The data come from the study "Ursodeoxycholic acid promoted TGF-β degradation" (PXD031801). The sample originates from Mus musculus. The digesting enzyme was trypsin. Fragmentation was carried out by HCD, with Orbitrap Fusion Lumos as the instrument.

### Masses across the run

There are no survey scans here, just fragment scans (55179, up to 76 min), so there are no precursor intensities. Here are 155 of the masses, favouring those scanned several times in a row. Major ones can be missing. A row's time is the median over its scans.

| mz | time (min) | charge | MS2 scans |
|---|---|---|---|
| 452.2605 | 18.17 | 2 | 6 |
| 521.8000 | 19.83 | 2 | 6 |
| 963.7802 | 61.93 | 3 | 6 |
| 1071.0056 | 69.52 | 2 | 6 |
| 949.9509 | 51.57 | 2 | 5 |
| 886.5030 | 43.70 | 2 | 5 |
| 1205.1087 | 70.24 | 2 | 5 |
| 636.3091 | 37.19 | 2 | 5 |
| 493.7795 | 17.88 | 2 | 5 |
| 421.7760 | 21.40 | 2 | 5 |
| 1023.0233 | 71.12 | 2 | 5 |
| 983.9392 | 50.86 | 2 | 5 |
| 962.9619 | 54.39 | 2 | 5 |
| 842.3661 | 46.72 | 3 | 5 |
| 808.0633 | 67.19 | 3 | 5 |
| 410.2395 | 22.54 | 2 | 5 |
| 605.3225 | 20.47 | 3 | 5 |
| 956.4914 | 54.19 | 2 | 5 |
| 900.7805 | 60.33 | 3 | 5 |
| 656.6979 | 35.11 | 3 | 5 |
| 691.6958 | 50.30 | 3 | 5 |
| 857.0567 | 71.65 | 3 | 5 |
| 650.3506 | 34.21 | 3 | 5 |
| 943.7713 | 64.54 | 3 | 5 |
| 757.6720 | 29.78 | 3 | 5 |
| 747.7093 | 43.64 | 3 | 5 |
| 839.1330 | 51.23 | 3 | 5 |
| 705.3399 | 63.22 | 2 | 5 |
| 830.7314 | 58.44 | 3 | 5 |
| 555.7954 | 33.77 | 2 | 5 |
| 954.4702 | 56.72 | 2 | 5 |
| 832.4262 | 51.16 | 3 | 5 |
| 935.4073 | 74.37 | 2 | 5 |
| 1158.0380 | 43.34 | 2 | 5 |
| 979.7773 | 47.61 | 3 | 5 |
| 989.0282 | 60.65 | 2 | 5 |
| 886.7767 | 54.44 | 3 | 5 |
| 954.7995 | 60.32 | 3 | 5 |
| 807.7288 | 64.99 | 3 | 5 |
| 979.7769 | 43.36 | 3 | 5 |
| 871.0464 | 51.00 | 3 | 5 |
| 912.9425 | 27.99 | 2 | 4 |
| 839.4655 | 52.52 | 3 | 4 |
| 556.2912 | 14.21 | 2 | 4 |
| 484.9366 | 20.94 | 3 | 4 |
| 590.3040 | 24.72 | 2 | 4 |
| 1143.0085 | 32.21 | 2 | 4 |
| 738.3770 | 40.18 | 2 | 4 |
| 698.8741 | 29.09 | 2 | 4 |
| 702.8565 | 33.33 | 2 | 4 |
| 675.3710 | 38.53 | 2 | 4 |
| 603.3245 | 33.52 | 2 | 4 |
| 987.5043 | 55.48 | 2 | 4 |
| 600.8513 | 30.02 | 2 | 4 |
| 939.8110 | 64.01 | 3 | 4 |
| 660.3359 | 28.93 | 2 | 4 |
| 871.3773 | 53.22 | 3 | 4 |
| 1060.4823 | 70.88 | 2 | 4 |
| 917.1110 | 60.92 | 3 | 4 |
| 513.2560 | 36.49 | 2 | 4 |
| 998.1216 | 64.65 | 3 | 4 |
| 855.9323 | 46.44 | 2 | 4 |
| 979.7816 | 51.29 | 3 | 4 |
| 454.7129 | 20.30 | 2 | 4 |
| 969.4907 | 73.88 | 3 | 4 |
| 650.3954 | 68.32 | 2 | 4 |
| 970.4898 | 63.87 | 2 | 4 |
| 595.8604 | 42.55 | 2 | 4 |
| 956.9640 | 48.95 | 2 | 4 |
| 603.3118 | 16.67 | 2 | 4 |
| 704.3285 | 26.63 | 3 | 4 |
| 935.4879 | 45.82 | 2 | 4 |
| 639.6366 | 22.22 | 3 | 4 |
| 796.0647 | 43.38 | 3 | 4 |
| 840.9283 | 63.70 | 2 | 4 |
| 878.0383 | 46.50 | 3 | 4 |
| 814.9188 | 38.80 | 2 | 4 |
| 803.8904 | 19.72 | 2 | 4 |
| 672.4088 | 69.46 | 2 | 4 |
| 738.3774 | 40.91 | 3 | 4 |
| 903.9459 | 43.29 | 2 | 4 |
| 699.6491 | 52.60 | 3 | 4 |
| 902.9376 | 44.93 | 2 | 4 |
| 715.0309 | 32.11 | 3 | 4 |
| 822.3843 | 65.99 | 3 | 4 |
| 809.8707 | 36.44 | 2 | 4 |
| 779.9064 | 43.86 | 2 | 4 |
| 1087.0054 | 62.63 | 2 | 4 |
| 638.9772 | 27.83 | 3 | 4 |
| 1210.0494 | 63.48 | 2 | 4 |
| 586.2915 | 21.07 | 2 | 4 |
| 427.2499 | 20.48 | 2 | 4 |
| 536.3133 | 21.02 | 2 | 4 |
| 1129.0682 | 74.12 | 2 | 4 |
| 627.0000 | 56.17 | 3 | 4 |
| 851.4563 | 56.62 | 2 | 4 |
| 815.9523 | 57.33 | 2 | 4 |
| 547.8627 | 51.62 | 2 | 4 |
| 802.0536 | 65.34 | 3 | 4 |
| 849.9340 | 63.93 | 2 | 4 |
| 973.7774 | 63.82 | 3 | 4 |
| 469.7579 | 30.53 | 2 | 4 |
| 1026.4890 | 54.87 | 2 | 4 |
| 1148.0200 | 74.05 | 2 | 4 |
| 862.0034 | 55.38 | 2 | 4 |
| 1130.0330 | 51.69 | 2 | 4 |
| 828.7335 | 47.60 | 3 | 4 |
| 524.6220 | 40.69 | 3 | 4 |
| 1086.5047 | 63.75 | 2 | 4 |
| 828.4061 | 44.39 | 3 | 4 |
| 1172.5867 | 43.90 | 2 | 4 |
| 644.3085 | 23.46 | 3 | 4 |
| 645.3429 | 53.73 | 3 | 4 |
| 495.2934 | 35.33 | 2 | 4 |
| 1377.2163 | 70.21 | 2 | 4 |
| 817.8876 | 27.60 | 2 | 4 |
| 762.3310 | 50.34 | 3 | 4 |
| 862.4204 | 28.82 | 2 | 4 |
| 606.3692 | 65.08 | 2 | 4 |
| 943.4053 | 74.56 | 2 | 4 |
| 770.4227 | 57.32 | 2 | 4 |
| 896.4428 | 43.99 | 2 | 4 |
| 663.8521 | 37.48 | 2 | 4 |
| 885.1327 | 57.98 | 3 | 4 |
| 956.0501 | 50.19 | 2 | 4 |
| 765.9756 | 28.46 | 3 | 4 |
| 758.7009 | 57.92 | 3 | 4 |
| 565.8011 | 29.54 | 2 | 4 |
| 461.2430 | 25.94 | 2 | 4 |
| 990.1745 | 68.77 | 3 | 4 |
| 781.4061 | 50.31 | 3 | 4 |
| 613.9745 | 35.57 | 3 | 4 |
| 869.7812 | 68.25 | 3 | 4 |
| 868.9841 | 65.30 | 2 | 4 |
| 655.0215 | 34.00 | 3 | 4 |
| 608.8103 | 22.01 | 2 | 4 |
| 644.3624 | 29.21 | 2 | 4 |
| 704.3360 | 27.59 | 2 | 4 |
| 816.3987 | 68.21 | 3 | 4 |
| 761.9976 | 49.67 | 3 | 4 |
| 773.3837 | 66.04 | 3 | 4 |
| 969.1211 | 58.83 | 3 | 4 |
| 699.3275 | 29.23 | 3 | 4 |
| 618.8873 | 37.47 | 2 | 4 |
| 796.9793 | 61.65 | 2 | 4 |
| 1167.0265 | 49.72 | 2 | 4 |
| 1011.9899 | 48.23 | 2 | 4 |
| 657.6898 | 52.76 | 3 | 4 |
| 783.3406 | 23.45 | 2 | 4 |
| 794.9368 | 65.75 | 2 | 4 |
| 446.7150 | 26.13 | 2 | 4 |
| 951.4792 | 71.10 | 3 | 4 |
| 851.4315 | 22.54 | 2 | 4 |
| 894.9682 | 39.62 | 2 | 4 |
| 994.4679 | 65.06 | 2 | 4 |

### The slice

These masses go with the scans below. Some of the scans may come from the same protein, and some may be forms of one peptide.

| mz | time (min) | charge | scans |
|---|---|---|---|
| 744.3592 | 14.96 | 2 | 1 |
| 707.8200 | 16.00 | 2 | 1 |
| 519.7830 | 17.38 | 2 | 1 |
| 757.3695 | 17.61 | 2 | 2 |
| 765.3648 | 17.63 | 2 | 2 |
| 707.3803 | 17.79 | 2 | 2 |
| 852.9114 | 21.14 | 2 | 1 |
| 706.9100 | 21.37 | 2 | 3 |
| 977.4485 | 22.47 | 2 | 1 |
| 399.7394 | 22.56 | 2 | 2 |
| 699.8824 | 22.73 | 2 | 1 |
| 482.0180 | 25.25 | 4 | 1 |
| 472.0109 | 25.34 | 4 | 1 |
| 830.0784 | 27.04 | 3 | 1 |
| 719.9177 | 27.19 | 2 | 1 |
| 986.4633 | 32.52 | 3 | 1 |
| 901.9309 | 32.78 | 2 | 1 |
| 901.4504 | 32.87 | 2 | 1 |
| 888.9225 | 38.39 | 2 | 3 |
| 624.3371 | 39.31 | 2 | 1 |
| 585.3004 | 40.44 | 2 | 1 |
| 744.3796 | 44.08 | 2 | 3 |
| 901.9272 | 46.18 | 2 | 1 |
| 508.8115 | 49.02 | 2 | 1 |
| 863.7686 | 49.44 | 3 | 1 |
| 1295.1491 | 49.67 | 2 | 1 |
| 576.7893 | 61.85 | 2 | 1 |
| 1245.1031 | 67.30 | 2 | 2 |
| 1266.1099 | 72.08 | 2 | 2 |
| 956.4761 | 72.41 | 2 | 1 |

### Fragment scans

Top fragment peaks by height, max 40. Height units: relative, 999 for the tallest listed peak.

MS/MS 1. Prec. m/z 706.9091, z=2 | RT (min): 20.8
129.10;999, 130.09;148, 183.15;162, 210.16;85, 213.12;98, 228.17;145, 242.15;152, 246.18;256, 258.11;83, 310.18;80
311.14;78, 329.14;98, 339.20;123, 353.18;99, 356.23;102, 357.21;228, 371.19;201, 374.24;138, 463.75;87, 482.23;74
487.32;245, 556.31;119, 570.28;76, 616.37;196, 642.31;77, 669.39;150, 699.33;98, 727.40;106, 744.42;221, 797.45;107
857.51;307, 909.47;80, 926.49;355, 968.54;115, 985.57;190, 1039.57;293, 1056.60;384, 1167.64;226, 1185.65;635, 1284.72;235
What each peak is: 246.18 [y2 +VK] | 374.24 [y3 +Q] | 487.32 [y4 +L] | 616.37 [y5 +E] | 744.42 [y6 +Q] | 857.51 [y7 +L] | 985.57 [y8 +Q] | 1056.60 [y9 +A] | 1185.65 [y10 +E] | 1284.72 [y11 +V] | 228.17 [b2 +KV] | 357.21 [b3 +E] | 556.31 [b5 +AQ] | 669.39 [b6 +L] | 797.45 [b7 +Q] | 926.49 [b8 +E] | 463.75 [b8^2] | 1039.57 [b9 +L] | 1167.64 [b10 +Q] | 129.10 [y1-18] | 130.09 [y1-17] | 356.23 [y3-18] | 727.40 [y6-17] | 968.54 [y8-17] | 210.16 [b2-18] | 339.20 [b3-18] | 909.47 [b8-17] | 242.15 [int QL] | 258.11 [int QE] | 311.14 [int EAQ-18] | 329.14 [int EAQ] | 353.18 [int LQE-18] | 371.19 [int LQE]
Peptide: KVEAQLQELQVK
ID confidence: confident
Other contenders: nothing close

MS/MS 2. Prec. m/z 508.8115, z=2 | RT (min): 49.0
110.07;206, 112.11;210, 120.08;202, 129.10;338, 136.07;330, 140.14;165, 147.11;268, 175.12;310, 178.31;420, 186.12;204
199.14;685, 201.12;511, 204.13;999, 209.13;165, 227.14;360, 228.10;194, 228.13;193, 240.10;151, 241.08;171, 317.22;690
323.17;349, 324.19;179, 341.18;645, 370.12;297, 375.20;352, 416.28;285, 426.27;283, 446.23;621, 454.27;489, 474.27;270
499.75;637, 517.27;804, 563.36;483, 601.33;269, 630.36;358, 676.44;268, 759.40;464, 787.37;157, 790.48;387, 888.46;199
What each peak is: 147.11 [y1 +K] | 204.13 [y2 +G] | 317.22 [y3 +I] | 416.28 [y4 +V] | 563.36 [y5 +F] | 676.44 [y6 +I] | 790.48 [y7 +N] | 227.14 [b2 +(+26.02)-LS] | 341.18 [b3 +N] | 454.27 [b4 +I] | 601.33 [b5 +F] | 129.10 [y1-18] | 186.12 [y2-18] | 209.13 [b2-18] | 323.17 [b3-18] | 112.11 [a1] | 199.14 [a2] | 426.27 [a4] | 228.13 [int NI] | 375.20 [int NIF] | 474.27 [int NIFV] | 120.08 [imm(F)]
Peptide: (+26.02)-LSNIFVIGK
ID confidence: probable
Other contenders: nothing close

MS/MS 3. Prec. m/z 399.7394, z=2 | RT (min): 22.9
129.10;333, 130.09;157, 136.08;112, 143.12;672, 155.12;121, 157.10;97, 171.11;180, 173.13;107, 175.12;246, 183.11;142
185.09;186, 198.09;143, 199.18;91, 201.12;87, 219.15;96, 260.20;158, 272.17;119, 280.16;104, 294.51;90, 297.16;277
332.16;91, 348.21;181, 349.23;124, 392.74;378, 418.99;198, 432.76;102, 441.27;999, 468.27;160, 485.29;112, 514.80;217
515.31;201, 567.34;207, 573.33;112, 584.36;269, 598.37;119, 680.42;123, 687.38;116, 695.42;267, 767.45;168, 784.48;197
What each peak is: -
Peptide: none found

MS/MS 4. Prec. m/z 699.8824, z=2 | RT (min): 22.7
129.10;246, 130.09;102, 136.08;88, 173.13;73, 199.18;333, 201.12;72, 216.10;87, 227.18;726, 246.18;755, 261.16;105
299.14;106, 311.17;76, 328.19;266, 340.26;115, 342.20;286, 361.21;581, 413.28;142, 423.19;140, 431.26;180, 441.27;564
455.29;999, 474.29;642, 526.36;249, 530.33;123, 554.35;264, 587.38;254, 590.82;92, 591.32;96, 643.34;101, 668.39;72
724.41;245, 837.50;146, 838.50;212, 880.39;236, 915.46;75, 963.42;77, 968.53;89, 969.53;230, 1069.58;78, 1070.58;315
What each peak is: 261.16 [y2 +NK] | 431.26 [y4 +GL] | 530.33 [y5 +V] | 724.41 [y7 +GH] | 837.50 [y8 +L] | 968.53 [y9 +M] | 1069.58 [y10 +T] | 201.12 [b2 +LS] | 129.10 [y1-18] | 130.09 [y1-17] | 590.82 [y11-17^2] | 311.17 [b3-18] | 173.13 [a2] | 591.32 [y11-17^2 M+1] | 838.50 [y8 M+1] | 969.53 [y9 M+1] | 1070.58 [y10 M+1]
Peptide: LSQTMLGHVGLNK as its M+1 isotope
ID confidence: probable
Other contenders: nothing close

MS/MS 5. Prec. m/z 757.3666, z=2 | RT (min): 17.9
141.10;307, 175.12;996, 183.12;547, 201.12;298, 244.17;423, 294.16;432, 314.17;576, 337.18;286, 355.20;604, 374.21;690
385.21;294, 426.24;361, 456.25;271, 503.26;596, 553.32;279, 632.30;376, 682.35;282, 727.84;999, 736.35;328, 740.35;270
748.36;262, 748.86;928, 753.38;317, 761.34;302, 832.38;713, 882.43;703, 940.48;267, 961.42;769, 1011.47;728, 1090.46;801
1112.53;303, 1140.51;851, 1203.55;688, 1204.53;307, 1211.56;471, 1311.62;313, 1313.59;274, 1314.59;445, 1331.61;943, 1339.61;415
What each peak is: 175.12 [y1 +R] | 374.21 [y3 +AQ] | 503.26 [y4 +E] | 632.30 [y5 +E] | 761.34 [y6 +E] | 832.38 [y7 +A] | 961.42 [y8 +E] | 1090.46 [y9 +E] | 1203.55 [y10 +L] | 1331.61 [y11 +Q] | 183.12 [b1 +(+26.02)-R] | 682.35 [b5] | 753.38 [b6 +A] | 882.43 [b7 +E] | 1011.47 [b8 +E] | 1140.51 [b9 +E] | 1211.56 [b10 +A] | 1339.61 [b11 +Q] | 1313.59 [y11-18] | 1314.59 [y11-17] | 294.16 [b2-17] | 1112.53 [a9] | 1311.62 [a11] | 748.36 [parent-18^2] | 748.86 [parent-17^2]
Peptide: (+26.02)-RQLEEAEEEAQR
ID confidence: probable
Other contenders: nothing close

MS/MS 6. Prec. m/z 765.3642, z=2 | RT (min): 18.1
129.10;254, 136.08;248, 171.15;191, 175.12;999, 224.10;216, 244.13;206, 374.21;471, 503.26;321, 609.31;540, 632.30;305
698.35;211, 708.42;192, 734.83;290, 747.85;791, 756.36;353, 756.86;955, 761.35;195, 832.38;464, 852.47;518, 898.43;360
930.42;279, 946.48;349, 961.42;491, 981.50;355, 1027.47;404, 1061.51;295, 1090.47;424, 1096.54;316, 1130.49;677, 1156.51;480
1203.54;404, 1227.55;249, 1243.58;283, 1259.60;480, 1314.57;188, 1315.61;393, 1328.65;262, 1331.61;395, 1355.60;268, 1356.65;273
Against scan 5, the neutral mass is about 16.00 Da heavier. The peaks in common include scan 5's y4, y5, y6, y7, y8, y9, y10 and y11. Moved by the same mass: scan 5's b5 to 698.35, b7 to 898.43, b8 to 1027.47, b9 to 1156.51, b10 to 1227.55.
What each peak is: 175.12 [y1 +R] | 374.21 [y3 +AQ] | 503.26 [y4 +E] | 632.30 [y5 +E] | 761.35 [y6 +E] | 832.38 [y7 +A] | 961.42 [y8 +E] | 1090.47 [y9 +E] | 1203.54 [y10 +L] | 1331.61 [y11 +Q] | 698.35 [b5] | 898.43 [b7 +AE] | 1027.47 [b8 +E] | 1156.51 [b9 +E] | 1227.55 [b10 +A] | 1355.60 [b11 +Q] | 1314.57 [y11-17] | 756.36 [parent-18^2] | 756.86 [parent-17^2]
Peptide: (+42.01)-RQLEEAEEEAQR
ID confidence: probable
Other contenders: nothing close

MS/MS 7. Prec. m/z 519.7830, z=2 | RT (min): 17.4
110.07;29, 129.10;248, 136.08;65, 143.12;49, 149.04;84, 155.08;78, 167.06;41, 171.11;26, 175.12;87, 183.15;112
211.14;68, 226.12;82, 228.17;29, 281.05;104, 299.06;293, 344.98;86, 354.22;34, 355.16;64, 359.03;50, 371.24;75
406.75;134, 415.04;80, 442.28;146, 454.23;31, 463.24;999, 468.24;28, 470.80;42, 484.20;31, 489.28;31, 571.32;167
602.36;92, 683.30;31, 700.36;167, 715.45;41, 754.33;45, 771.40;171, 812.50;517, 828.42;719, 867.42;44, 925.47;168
What each peak is: 175.12 [y1 +R] | 371.24 [y3 +PV] | 442.28 [y4 +A] | 571.32 [y5 +E] | 700.36 [y6 +E] | 771.40 [y7 +A] | 828.42 [y8 +G] | 925.47 [y9 +P] | 463.24 [y9^2] | 211.14 [b2 +LP] | 354.22 [y3-17] | 454.23 [y9-18^2] | 183.15 [a2] | 155.08 [int PG] | 226.12 [int PGA] | 355.16 [int PGAE] | 484.20 [int PGAEE]
Peptide: LPGAEEAPVR
ID confidence: confident
Other contenders: nothing close

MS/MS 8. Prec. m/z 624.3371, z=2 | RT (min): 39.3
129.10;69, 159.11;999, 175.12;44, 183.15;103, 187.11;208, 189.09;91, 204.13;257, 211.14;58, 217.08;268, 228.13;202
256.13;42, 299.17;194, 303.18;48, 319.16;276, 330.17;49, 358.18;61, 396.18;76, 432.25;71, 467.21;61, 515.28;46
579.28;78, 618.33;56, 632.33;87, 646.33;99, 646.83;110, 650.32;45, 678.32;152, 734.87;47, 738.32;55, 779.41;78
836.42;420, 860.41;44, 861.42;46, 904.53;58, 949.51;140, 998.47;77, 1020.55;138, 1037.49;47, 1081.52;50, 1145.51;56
What each peak is: 175.12 [y1 +R] | 303.18 [y2 +Q] | 632.33 [y5 +SLE] | 779.41 [y6 +F] | 836.42 [y7 +G] | 949.51 [y8 +L] | 1020.55 [y9 +A] | 228.13 [b2 +LN] | 299.17 [b3 +A] | 330.17 [int SLE]
Peptide: LNALGFSLEQR
ID confidence: probable
Other contenders: nothing close

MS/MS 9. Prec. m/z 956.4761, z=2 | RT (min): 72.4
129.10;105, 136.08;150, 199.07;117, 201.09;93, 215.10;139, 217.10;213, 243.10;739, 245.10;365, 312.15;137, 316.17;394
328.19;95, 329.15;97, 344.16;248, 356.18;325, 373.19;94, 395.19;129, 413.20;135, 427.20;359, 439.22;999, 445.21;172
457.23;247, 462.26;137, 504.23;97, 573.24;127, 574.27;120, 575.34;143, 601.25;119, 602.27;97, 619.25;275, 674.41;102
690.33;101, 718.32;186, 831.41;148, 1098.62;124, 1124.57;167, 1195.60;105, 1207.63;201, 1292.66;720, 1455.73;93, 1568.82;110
What each peak is: 462.26 [y4] | 575.34 [y5 +I] | 674.41 [y6 +V] | 1124.57 [y10] | 1195.60 [y11 +A] | 1292.66 [y12 +P] | 1455.73 [y13 +Y] | 243.10 [b2 +(+26.02)-TD] | 356.18 [b3 +I] | 457.23 [b4 +T] | 129.10 [y1-18] | 439.22 [b4-18] | 215.10 [a2] | 328.19 [a3] | 373.19 [int PAGF] | 504.23 [int PAGFM] | 619.25 [int PAGFMD] | 136.08 [imm(Y)]
Peptide: (+26.02)-TDITYPAGFMDVISIDK
ID confidence: likely
Other contenders: nothing close

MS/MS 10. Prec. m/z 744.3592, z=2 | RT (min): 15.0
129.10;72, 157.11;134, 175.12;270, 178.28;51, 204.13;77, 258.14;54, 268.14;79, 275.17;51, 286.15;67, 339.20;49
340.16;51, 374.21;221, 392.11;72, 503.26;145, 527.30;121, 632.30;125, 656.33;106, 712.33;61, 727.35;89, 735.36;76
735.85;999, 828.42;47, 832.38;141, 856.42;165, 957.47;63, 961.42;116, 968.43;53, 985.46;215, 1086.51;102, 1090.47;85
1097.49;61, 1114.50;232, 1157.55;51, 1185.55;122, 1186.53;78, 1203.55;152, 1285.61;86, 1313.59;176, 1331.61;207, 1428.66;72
Compared with scan 5, this peptide measures about 26.01 Da lighter. The peaks in common include that scan's y3, y4, y5, y7, y8, y9, y10 and y11. Shifted by that mass: that scan's b5 to 656.33, b7 to 856.42, b8 to 985.46, b9 to 1114.50, b11 to 1313.59.
What each peak is: 175.12 [y1 +R] | 374.21 [y3 +AQ] | 503.26 [y4 +E] | 632.30 [y5 +E] | 832.38 [y7 +AE] | 961.42 [y8 +E] | 1090.47 [y9 +E] | 1203.55 [y10 +L] | 1331.61 [y11 +Q] | 527.30 [b4] | 656.33 [b5 +E] | 856.42 [b7 +AE] | 985.46 [b8 +E] | 1114.50 [b9 +E] | 1313.59 [b11 +AQ] | 157.11 [y1-18] | 1186.53 [y10-17] | 268.14 [b2-17] | 968.43 [b8-17] | 828.42 [a7] | 1086.51 [a9] | 1285.61 [a11] | 735.36 [parent-18^2] | 735.85 [parent-17^2]
Peptide: RQLEEAEEEAQR
ID confidence: confident
Other contenders: nothing close

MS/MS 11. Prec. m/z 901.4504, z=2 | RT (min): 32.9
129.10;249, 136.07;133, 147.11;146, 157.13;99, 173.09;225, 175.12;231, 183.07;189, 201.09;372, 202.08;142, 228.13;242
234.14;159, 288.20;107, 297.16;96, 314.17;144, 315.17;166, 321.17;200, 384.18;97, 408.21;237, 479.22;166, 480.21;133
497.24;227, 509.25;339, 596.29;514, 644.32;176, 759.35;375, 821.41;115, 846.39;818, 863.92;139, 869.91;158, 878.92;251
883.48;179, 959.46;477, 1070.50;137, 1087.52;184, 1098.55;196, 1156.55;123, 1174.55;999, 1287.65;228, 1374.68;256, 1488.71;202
What each peak is: 147.11 [y1 +K] | 234.14 [y2 +S] | 321.17 [y3 +S] | 408.21 [y4 +S] | 509.25 [y5 +T] | 596.29 [y6 +S] | 759.35 [y7 +Y] | 846.39 [y8 +S] | 959.46 [y9 +L] | 1087.52 [y10 +Q] | 1174.55 [y11 +S] | 1287.65 [y12 +L] | 644.32 [y12^2] | 1374.68 [y13 +S] | 1488.71 [y14 +N] | 201.09 [b2 +EA] | 314.17 [b3 +L] | 129.10 [y1-18] | 1070.50 [y10-17] | 1156.55 [y11-18] | 183.07 [b2-18] | 497.24 [b5-18] | 173.09 [a2] | 202.08 [int NS] | 228.13 [int LN] | 297.16 [int LNS-18] | 315.17 [int LNS] | 136.07 [imm(Y)]
Peptide: EALNSLSQLSYSTSSSK
ID confidence: probable
Other contenders: nothing close

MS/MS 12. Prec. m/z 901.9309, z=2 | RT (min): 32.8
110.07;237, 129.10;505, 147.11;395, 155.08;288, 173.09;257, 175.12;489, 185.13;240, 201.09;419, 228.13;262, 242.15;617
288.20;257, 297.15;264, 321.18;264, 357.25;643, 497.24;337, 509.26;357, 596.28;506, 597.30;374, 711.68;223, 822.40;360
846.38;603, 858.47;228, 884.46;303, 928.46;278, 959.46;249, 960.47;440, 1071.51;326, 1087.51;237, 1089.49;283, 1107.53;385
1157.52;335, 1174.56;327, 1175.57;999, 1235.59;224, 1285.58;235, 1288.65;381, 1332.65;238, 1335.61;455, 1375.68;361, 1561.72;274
What each peak is: 147.11 [y1 +K] | 321.18 [y3 +SS] | 509.26 [y5 +TS] | 596.28 [y6 +S] | 846.38 [y8 +SY] | 959.46 [y9 +L] | 1087.51 [y10 +Q] | 1174.56 [y11 +S] | 201.09 [b2 +EA] | 129.10 [y1-18] | 1157.52 [y11-17] | 173.09 [a2]
Peptide: EALN(+0.98)SLSQLSYSTSSSK
ID confidence: unlikely
Other contenders: EALNSLSQ(+0.98)LSYSTSSSK (unlikely); EALNSLSQLSYSTSSSK as its M+1 isotope (unlikely)

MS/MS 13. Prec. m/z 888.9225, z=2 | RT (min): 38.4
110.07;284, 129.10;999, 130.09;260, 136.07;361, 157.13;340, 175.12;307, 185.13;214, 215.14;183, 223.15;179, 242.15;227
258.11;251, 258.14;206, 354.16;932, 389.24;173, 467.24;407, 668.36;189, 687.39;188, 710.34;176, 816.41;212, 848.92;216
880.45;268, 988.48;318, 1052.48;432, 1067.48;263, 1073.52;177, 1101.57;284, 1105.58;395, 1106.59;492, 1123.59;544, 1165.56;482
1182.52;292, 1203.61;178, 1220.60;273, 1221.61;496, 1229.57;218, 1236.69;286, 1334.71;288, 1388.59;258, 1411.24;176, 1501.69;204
What each peak is: 389.24 [y3 +LEK] | 1067.48 [y9] | 1182.52 [y10 +D] | 710.34 [b6] | 1388.59 [b12] | 1501.69 [b13 +L] | 129.10 [y1-18] | 130.09 [y1-17] | 258.14 [y2-18] | 136.07 [imm(Y)]
Peptide: KFGYVDFESAEDLEK
ID confidence: probable
Other contenders: nothing close

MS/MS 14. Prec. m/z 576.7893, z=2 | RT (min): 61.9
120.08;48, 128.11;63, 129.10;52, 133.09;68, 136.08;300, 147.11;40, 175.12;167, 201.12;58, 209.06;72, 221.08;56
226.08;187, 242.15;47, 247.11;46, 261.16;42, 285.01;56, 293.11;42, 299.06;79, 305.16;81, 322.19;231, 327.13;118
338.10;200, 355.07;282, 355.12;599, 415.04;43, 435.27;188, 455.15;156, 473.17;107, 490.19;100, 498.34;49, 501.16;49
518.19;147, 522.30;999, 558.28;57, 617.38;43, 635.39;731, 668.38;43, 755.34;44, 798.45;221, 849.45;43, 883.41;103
What each peak is: 175.12 [y1 +R] | 322.19 [y2 +F] | 435.27 [y3 +L] | 522.30 [y4 +S] | 635.39 [y5 +L] | 798.45 [y6 +Y] | 226.08 [b2 +(-17.03)-QN] | 355.12 [b3 +E] | 518.19 [b4 +Y] | 305.16 [y2-17] | 617.38 [y5-18] | 209.06 [b2-17] | 338.10 [b3-17] | 501.16 [b4-17] | 327.13 [a3] | 490.19 [a4] | 201.12 [int LS] | 261.16 [int LF] | 293.11 [int EY] | 120.08 [imm(F)] | 136.08 [imm(Y)]
Peptide: (-17.03)-QNEYLSLFR
ID confidence: confident
Other contenders: nothing close

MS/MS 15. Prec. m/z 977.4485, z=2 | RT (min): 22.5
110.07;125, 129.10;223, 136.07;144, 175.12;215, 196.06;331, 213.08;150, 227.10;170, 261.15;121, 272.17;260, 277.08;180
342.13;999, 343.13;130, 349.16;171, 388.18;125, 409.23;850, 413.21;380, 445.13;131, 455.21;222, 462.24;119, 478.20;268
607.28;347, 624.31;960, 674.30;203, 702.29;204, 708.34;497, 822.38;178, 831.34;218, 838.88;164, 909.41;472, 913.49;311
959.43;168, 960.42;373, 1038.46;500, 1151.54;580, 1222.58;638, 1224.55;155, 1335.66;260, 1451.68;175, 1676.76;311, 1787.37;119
What each peak is: 175.12 [y1 +R] | 272.17 [y2 +P] | 409.23 [y3 +H] | 708.34 [y6 +PSD] | 822.38 [y7 +N] | 909.41 [y8 +S] | 455.21 [y8^2] | 1038.46 [y9 +E] | 1151.54 [y10 +L] | 1222.58 [y11 +A] | 1335.66 [y12 +L] | 1676.76 [y15 +PED] | 838.88 [y15^2] | 277.08 [b2 +EM(+15.99)] | 213.08 [b2-64] | 227.10 [int PE] | 342.13 [int PED] | 110.07 [imm(H)]
Peptide: EM(+15.99)PEDLALESNPSDHPR as its M+1 isotope
ID confidence: probable
Other contenders: nothing close

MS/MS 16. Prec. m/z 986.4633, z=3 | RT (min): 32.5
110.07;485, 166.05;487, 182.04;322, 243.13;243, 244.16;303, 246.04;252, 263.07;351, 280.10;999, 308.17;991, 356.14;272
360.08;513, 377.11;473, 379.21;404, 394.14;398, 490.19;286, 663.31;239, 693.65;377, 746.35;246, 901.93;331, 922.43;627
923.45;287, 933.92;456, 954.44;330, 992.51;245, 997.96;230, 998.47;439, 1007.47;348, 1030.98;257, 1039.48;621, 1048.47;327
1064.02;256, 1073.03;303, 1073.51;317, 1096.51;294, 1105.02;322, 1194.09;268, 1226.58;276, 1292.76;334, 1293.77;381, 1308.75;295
What each peak is: 166.05 [y1 +M(+15.99)] | 280.10 [y2 +N] | 394.14 [y3 +N] | 308.17 [b3 +VAH] | 379.21 [b4 +A] | 992.51 [b9] | 933.92 [b16^2] | 997.96 [b17^2 +Q] | 1048.47 [b18^2 +T] | 1105.02 [b19^2 +L] | 263.07 [y2-17] | 377.11 [y3-17] | 490.19 [y4-17] | 1073.51 [y9-18] | 1030.98 [y17-18^2] | 1039.48 [b18-18^2] | 1096.51 [b19-17^2] | 243.13 [int LE] | 110.07 [imm(H)] | 998.47 [b17^2 M+1]
Peptide: VAHAKEENLSMHQM(+31.99)LDQTLLELNNM(+15.99)
ID confidence: unlikely
Other contenders: VAHAKEENLSM(+31.99)HQMLDQTLLELNNM(+15.99) (unlikely)
The site of the modification is ambiguous.

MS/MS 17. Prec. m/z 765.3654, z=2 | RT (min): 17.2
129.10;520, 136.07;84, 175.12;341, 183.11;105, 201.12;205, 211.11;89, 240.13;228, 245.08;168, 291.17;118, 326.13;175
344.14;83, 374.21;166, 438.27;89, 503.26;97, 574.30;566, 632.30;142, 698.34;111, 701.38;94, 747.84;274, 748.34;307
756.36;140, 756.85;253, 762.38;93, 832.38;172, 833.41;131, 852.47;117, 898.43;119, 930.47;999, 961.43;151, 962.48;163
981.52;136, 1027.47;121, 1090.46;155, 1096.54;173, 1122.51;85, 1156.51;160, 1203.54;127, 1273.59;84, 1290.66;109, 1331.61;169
The same precursor as scan 6. Shared peaks include scan 6's y3, y4, y5, y7, y8, y9, y10 and y11.
What each peak is: 175.12 [y1 +R] | 374.21 [y3 +AQ] | 503.26 [y4 +E] | 632.30 [y5 +E] | 832.38 [y7 +AE] | 961.43 [y8 +E] | 1090.46 [y9 +E] | 1203.54 [y10 +L] | 1331.61 [y11 +Q] | 698.34 [b5] | 898.43 [b7 +AE] | 1027.47 [b8 +E] | 1156.51 [b9 +E] | 756.36 [parent-18^2] | 756.85 [parent-17^2]
Peptide: (+42.01)-RQLEEAEEEAQR
ID confidence: probable
Other contenders: nothing close

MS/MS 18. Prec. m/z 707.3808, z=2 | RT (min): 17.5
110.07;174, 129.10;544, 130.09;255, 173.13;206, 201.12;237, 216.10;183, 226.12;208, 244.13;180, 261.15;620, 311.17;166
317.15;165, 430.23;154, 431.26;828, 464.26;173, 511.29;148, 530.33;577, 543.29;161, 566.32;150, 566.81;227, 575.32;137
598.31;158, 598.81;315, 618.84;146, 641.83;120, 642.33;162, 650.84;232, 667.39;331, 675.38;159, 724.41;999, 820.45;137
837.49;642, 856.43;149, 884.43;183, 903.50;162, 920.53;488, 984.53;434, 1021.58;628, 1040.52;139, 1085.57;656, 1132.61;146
What each peak is: 261.15 [y2 +NK] | 431.26 [y4 +GL] | 530.33 [y5 +V] | 667.39 [y6 +H] | 724.41 [y7 +G] | 837.49 [y8 +L] | 984.53 [y9 +M(+15.99)] | 1085.57 [y10 +T] | 543.29 [y10^2] | 650.84 [y12^2 +SQ] | 201.12 [b2 +LS] | 430.23 [b4 +QT] | 884.43 [b8] | 1040.52 [b10 +VG] | 129.10 [y1-18] | 130.09 [y1-17] | 244.13 [y2-17] | 920.53 [y9-64] | 1021.58 [y10-64] | 511.29 [y10-64^2] | 598.31 [y11-18^2] | 598.81 [y11-17^2] | 618.84 [y12-64^2] | 641.83 [y12-18^2] | 642.33 [y12-17^2] | 311.17 [b3-18] | 173.13 [a2] | 856.43 [a8] | 675.38 [parent-64^2] | 216.10 [int SQ] | 317.15 [int SQT] | 110.07 [imm(H)]
Peptide: LSQTM(+15.99)LGHVGLNK
ID confidence: confident
Other contenders: nothing close

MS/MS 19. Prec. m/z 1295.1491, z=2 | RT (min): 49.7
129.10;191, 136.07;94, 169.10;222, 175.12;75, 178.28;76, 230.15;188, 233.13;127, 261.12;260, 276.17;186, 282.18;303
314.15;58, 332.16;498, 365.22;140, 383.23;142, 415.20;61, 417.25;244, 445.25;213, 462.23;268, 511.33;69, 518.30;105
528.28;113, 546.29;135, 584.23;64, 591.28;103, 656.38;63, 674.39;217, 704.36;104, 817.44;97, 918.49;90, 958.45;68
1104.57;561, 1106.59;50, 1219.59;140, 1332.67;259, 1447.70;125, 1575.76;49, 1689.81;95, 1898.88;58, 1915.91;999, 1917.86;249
What each peak is: 175.12 [y1 +R] | 276.17 [y2 +T] | 462.23 [y4 +GE] | 591.28 [y5 +E] | 704.36 [y6 +L] | 817.44 [y7 +L] | 918.49 [y8 +T] | 1104.57 [y9 +W] | 1219.59 [y10 +D] | 1332.67 [y11 +I] | 1447.70 [y12 +D] | 1575.76 [y13 +Q] | 1689.81 [y14 +N] | 1915.91 [y16 +PE] | 958.45 [y16^2] | 261.12 [b2 +YP] | 332.16 [b3 +A] | 445.25 [b4 +L] | 546.29 [b5 +T] | 674.39 [b6 +K] | 1898.88 [y16-17] | 314.15 [b3-18] | 528.28 [b5-18] | 656.38 [b6-18] | 233.13 [a2] | 417.25 [a4] | 518.30 [a5] | 169.10 [int PA] | 230.15 [int TK] | 282.18 [int PAL] | 383.23 [int PALT] | 415.20 [int IDW] | 511.33 [int PALTK] | 584.23 [int PENQD] | 136.07 [imm(Y)]
Peptide: YPALTKPENQDIDWTLLEGETR
ID confidence: confident
Other contenders: nothing close

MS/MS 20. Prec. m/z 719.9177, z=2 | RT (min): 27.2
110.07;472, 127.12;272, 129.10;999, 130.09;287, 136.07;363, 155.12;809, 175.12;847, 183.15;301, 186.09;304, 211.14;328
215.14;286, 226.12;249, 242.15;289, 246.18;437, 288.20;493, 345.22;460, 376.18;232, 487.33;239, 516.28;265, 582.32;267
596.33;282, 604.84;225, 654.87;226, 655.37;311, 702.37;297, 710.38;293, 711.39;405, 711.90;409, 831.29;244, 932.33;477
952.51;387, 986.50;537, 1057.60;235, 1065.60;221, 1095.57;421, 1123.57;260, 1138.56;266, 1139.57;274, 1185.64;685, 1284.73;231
Compared with scan 1, the neutral mass is about 26.02 Da heavier. Recurring here: that scan's y2, y4, y10 and y11. Moved by the same mass: scan 1's b5 to 582.32, b8 to 952.51, b9 to 1065.60.
What each peak is: 246.18 [y2 +VK] | 487.33 [y4 +LQ] | 1185.64 [y10] | 1284.73 [y11 +V] | 155.12 [b1 +(+26.02)-K] | 582.32 [b5] | 952.51 [b8 +LQE] | 1065.60 [b9 +L] | 129.10 [y1-18] | 130.09 [y1-17] | 127.12 [a1] | 711.39 [parent-17^2]
Peptide: (+26.02)-KVEAQLQELQVK
ID confidence: likely
Other contenders: nothing close

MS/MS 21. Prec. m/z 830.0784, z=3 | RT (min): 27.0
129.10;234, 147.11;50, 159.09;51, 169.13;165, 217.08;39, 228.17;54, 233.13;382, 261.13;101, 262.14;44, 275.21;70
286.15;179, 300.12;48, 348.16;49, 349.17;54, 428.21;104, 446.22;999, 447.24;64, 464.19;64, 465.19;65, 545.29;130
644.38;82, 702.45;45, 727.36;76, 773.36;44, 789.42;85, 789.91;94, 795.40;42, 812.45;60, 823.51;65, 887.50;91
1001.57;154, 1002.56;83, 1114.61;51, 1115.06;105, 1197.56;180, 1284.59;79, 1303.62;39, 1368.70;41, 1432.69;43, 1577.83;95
What each peak is: 147.11 [y1 +K] | 275.21 [y2 +K] | 702.45 [y6] | 1001.57 [y9 +PSD] | 1577.83 [y14] | 789.42 [y14^2] | 261.13 [b2 +M(+15.99)I] | 348.16 [b3 +S] | 129.10 [y1-18] | 233.13 [a2] | 300.12 [int PSD] | 428.21 [int PSDK] | 464.19 [int PNHD] | 159.09 [imm(W)] | 789.91 [y14^2 M+1]
Peptide: M(+15.99)ISEFTWPNHDLPSDKEAVKK
ID confidence: probable
Other contenders: nothing close

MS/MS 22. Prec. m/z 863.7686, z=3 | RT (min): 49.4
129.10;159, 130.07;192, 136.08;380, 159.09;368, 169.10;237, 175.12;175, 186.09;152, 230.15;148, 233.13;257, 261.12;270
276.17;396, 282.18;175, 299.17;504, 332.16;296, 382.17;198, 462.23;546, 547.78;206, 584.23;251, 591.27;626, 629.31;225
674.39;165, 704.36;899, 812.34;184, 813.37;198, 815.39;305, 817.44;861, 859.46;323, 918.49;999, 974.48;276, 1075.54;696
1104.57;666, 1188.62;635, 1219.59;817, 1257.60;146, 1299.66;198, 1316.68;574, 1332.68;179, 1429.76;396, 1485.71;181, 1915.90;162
Same neutral mass as scan 19, at another charge and at about the same time. The peaks in common include scan 19's y5, y6, y7, y8, y9, y10, y11 and y16.
What each peak is: 175.12 [y1 +R] | 276.17 [y2 +T] | 462.23 [y4 +GE] | 591.27 [y5 +E] | 704.36 [y6 +L] | 817.44 [y7 +L] | 918.49 [y8 +T] | 1104.57 [y9 +W] | 1219.59 [y10 +D] | 1332.68 [y11 +I] | 1915.90 [y16] | 261.12 [b2 +YP] | 332.16 [b3 +A] | 674.39 [b6 +LTK] | 1257.60 [b11] | 629.31 [b11^2] | 1485.71 [b13 +ID] | 233.13 [a2] | 169.10 [int PA] | 230.15 [int TK] | 282.18 [int PAL] | 584.23 [int PENQD] | 136.08 [imm(Y)] | 159.09 [imm(W)]
Peptide: YPALTKPENQDIDWTLLEGETR
ID confidence: confident
Other contenders: nothing close
Apparently also in the isolation window: NALLQLTDSQIADVAR (2+), giving 186.09 [b2] | 299.17 [b3] | 859.46 [y8] | 974.48 [y9] | 1075.54 [y10] | 1188.62 [y11] | 1316.68 [y12] | 1429.76 [y13]

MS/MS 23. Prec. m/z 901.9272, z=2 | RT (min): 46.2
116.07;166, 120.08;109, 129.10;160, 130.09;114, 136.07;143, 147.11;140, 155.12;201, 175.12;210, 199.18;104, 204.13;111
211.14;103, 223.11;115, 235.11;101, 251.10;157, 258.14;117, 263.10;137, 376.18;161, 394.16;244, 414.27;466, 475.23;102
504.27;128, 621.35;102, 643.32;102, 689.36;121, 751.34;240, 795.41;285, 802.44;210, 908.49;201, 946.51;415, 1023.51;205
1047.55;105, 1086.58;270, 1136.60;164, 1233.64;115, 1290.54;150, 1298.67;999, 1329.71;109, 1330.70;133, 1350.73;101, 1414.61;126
What each peak is: -
Peptide: no confident match

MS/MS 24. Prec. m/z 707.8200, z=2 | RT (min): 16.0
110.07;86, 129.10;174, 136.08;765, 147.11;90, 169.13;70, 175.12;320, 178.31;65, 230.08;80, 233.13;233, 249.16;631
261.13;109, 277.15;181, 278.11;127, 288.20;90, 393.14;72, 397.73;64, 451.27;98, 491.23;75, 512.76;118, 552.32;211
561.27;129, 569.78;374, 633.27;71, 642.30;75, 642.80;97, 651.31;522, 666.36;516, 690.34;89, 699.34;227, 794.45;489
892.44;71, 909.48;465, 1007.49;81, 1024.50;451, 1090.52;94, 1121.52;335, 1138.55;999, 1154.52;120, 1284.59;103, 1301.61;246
What each peak is: 147.11 [y1 +K] | 633.27 [y5] | 1154.52 [y10] | 261.13 [b2 +M(+15.99)L] | 129.10 [y1-18] | 1090.52 [y10-64] | 233.13 [a2] | 110.07 [imm(H)] | 136.08 [imm(Y)]
Peptide: M(+15.99)LSSAYISDHM(+15.99)K
ID confidence: probable
Other contenders: nothing close

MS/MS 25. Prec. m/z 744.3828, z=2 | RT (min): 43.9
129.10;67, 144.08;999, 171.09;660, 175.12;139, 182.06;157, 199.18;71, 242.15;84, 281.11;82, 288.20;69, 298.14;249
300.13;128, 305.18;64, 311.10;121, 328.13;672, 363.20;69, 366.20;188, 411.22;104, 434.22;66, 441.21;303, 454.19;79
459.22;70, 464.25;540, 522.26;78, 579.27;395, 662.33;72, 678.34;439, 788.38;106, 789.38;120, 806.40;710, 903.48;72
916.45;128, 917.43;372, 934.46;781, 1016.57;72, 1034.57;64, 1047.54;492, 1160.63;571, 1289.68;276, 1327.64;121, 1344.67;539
What each peak is: 305.18 [y3 +TGK] | 434.22 [y4 +E] | 662.33 [y6 +DL] | 903.48 [y8 +QI] | 1016.57 [y9 +I] | 129.10 [y1-18] | 454.19 [b4-18]
Peptide: (+42.01)-VNDTIQIDLETGK
ID confidence: possible
Other contenders: nothing close

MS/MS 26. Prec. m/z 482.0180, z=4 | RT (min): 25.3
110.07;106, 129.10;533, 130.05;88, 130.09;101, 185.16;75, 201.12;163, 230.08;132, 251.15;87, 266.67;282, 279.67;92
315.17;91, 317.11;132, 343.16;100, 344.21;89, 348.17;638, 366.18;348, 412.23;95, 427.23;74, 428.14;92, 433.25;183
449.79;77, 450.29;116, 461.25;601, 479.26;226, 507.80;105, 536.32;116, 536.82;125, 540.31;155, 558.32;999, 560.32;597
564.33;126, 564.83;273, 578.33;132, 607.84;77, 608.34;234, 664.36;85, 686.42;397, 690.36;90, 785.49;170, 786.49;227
What each peak is: 558.32 [y6] | 279.67 [y6^2] | 686.42 [y7 +K] | 785.49 [y8 +V] | 449.79 [y9^2 +L] | 129.10 [y1-18] | 130.09 [y1-17] | 540.31 [y6-18] | 315.17 [int GGSL]
Peptide: (+42.01)-EVQLQESGGGLVKPGGSLK
ID confidence: possible
Other contenders: nothing close

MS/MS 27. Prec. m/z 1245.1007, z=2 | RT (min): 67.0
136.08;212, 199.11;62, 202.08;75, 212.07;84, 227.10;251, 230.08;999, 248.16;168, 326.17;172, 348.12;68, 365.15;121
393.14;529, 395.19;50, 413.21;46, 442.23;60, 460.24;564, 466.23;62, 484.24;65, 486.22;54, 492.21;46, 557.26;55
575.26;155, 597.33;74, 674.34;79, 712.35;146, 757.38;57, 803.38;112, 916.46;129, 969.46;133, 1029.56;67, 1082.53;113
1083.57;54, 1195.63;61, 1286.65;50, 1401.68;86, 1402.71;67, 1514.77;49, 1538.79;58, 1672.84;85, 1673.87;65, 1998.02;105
What each peak is: 248.16 [y2 +TK] | 460.24 [y4 +PD] | 575.26 [y5 +D] | 674.34 [y6 +V] | 803.38 [y7 +E] | 916.46 [y8 +I] | 1029.56 [y9 +I] | 1286.65 [y11 +QE] | 1401.68 [y12 +D] | 1514.77 [y13 +L] | 1672.84 [y15 +SA] | 1998.02 [y18 +PEV] | 230.08 [b2 +DN] | 393.14 [b3 +Y] | 492.21 [b4 +V] | 442.23 [y4-18] | 557.26 [y5-18] | 212.07 [b2-18] | 202.08 [a2] | 365.15 [a3] | 199.11 [int PE-28] | 227.10 [int PE] | 326.17 [int VPE] | 413.21 [int PEVS] | 484.24 [int PEVSA] | 486.22 [int LDQE] | 597.33 [int PEVSAL] | 136.08 [imm(Y)]
Peptide: DNYVPEVSALDQEIIEVDPDTK
ID confidence: confident
Other contenders: nothing close

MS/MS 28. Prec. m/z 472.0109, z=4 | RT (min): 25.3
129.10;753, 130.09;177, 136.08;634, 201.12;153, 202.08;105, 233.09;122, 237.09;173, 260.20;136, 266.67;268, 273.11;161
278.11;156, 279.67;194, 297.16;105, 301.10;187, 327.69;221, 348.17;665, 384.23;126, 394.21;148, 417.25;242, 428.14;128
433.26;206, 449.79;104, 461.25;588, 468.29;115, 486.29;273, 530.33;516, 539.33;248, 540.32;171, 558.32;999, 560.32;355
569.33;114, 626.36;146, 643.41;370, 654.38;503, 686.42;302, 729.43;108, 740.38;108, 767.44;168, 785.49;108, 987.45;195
What each peak is: 260.20 [y2 +LK] | 558.32 [y6] | 279.67 [y6^2] | 686.42 [y7 +K] | 785.49 [y8 +V] | 449.79 [y9^2 +L] | 129.10 [y1-18] | 130.09 [y1-17] | 201.12 [a2] | 202.08 [int SGG]
Peptide: EVQLQESGGGLVKPGGSLK as its M+2 isotope
ID confidence: likely
Other contenders: nothing close

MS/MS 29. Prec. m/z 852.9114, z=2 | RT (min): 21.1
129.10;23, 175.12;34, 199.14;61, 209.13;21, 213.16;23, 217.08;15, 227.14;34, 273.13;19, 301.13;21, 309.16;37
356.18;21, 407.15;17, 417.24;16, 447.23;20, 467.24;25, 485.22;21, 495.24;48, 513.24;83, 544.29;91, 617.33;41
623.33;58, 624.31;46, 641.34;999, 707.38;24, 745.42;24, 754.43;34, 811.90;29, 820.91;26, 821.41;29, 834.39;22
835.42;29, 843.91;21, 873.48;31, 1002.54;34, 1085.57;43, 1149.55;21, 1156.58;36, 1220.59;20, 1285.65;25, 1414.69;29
What each peak is: -
Peptide: no reliable match

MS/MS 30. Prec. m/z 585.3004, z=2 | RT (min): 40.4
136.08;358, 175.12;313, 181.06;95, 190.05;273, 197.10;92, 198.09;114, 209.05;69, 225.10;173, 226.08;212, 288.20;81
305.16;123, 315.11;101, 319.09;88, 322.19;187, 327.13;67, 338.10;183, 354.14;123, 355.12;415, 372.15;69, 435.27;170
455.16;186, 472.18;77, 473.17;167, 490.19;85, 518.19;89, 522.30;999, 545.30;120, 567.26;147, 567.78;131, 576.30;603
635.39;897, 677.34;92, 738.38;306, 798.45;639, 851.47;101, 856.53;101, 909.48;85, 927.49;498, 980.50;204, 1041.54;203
Compared with scan 14, this peptide measures about 17.02 Da heavier. Recurring here: scan 14's y1, y2, y3, y4, y5 and y6. Shifted by that mass: scan 14's b3 to 372.15.
What each peak is: 175.12 [y1 +R] | 322.19 [y2 +F] | 435.27 [y3 +L] | 522.30 [y4 +S] | 635.39 [y5 +L] | 798.45 [y6 +Y] | 927.49 [y7 +E] | 1041.54 [y8 +N] | 372.15 [b3 +QNE] | 305.16 [y2-17] | 909.48 [y7-18] | 225.10 [b2-18] | 226.08 [b2-17] | 354.14 [b3-18] | 355.12 [b3-17] | 518.19 [b4-17] | 576.30 [parent-18^2] | 136.08 [imm(Y)]
Peptide: QNEYLSLFR
ID confidence: confident
Other contenders: nothing close

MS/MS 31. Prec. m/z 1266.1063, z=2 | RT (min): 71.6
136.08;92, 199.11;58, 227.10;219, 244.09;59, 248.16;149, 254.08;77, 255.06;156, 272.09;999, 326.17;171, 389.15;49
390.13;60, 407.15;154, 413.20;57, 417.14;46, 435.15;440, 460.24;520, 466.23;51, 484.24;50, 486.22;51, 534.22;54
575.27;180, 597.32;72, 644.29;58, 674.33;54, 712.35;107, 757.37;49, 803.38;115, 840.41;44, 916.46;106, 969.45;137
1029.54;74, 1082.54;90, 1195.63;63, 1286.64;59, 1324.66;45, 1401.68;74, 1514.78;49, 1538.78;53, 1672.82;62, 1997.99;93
Relative to scan 27, this peptide measures about 42.01 Da heavier. Shared peaks include scan 27's y6, y7, y8, y9, y11, y12, y15 and y18. Moved by the same mass: that scan's b2 to 272.09, b3 to 435.15, b4 to 534.22.
What each peak is: 248.16 [y2 +TK] | 460.24 [y4 +PD] | 575.27 [y5 +D] | 674.33 [y6 +V] | 803.38 [y7 +E] | 916.46 [y8 +I] | 1029.54 [y9 +I] | 1286.64 [y11 +QE] | 1401.68 [y12 +D] | 1672.82 [y15 +SAL] | 1997.99 [y18 +PEV] | 272.09 [b2 +(+42.01)-DN] | 435.15 [b3 +Y] | 534.22 [b4 +V] | 254.08 [b2-18] | 255.06 [b2-17] | 417.14 [b3-18] | 244.09 [a2] | 407.15 [a3] | 199.11 [int PE-28] | 227.10 [int PE] | 326.17 [int VPE] | 413.20 [int PEVS] | 484.24 [int PEVSA] | 486.22 [int LDQE] | 597.32 [int PEVSAL] | 136.08 [imm(Y)]
Peptide: (+42.01)-DNYVPEVSALDQEIIEVDPDTK
ID confidence: likely
Other contenders: nothing close

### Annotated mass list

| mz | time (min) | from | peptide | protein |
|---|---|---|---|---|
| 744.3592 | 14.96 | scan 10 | RQLEEAEEEAQR | - |
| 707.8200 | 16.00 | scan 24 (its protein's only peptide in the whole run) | M(+15.99)LSSAYISDHM(+15.99)K | Maz (rests on one peptide) |
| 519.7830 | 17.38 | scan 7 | LPGAEEAPVR | - |
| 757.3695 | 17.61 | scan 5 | (+26.02)-RQLEEAEEEAQR | - |
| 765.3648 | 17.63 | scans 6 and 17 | (+42.01)-RQLEEAEEEAQR | - |
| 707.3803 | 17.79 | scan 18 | LSQTM(+15.99)LGHVGLNK | - |
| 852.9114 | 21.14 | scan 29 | unassigned | - |
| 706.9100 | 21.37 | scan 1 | KVEAQLQELQVK | - |
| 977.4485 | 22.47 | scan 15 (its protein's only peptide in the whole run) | EM(+15.99)PEDLALESNPSDHPR as its M+1 isotope | Ccnyl1 (rests on one peptide) |
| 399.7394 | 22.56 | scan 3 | unassigned | - |
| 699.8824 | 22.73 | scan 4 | LSQTMLGHVGLNK as its M+1 isotope | - |
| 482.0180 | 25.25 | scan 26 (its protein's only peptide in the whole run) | (+42.01)-EVQLQESGGGLVKPGGSLK (uncertain) | IgH, if the peptide is right (rests on one peptide) |
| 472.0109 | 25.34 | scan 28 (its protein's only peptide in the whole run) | EVQLQESGGGLVKPGGSLK as its M+2 isotope (uncertain) | IgH, if the peptide is right (rests on one peptide) |
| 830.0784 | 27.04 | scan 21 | M(+15.99)ISEFTWPNHDLPSDKEAVKK | - |
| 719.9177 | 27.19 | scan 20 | (+26.02)-KVEAQLQELQVK (uncertain) | - |
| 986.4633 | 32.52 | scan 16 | VAHAKEENLSMHQM(+31.99)LDQTLLELNNM(+15.99) (only a guess) | Tpm1 (or a close relative), if the peptide is right |
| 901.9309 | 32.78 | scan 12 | EALN(+0.98)SLSQLSYSTSSSK (only a guess) | - |
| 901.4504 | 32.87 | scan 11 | EALNSLSQLSYSTSSSK | - |
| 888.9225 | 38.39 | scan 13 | KFGYVDFESAEDLEK | - |
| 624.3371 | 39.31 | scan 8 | LNALGFSLEQR | Specc1l |
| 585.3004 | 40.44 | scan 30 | QNEYLSLFR | - |
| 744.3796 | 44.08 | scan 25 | (+42.01)-VNDTIQIDLETGK (only a guess) | Rps4x, if the peptide is right |
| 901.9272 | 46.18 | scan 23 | unassigned | - |
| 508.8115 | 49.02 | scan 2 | (+26.02)-LSNIFVIGK | Rps4x |
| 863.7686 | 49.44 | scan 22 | YPALTKPENQDIDWTLLEGETR | Pls3 |
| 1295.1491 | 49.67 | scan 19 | YPALTKPENQDIDWTLLEGETR | Pls3 |
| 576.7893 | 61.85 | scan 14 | (-17.03)-QNEYLSLFR | - |
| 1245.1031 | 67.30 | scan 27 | DNYVPEVSALDQEIIEVDPDTK | Rps17 |
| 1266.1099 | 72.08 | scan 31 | (+42.01)-DNYVPEVSALDQEIIEVDPDTK (uncertain) | Rps17, if the peptide is right |
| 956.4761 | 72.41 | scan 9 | (+26.02)-TDITYPAGFMDVISIDK (uncertain) | Rps4x, if the peptide is right |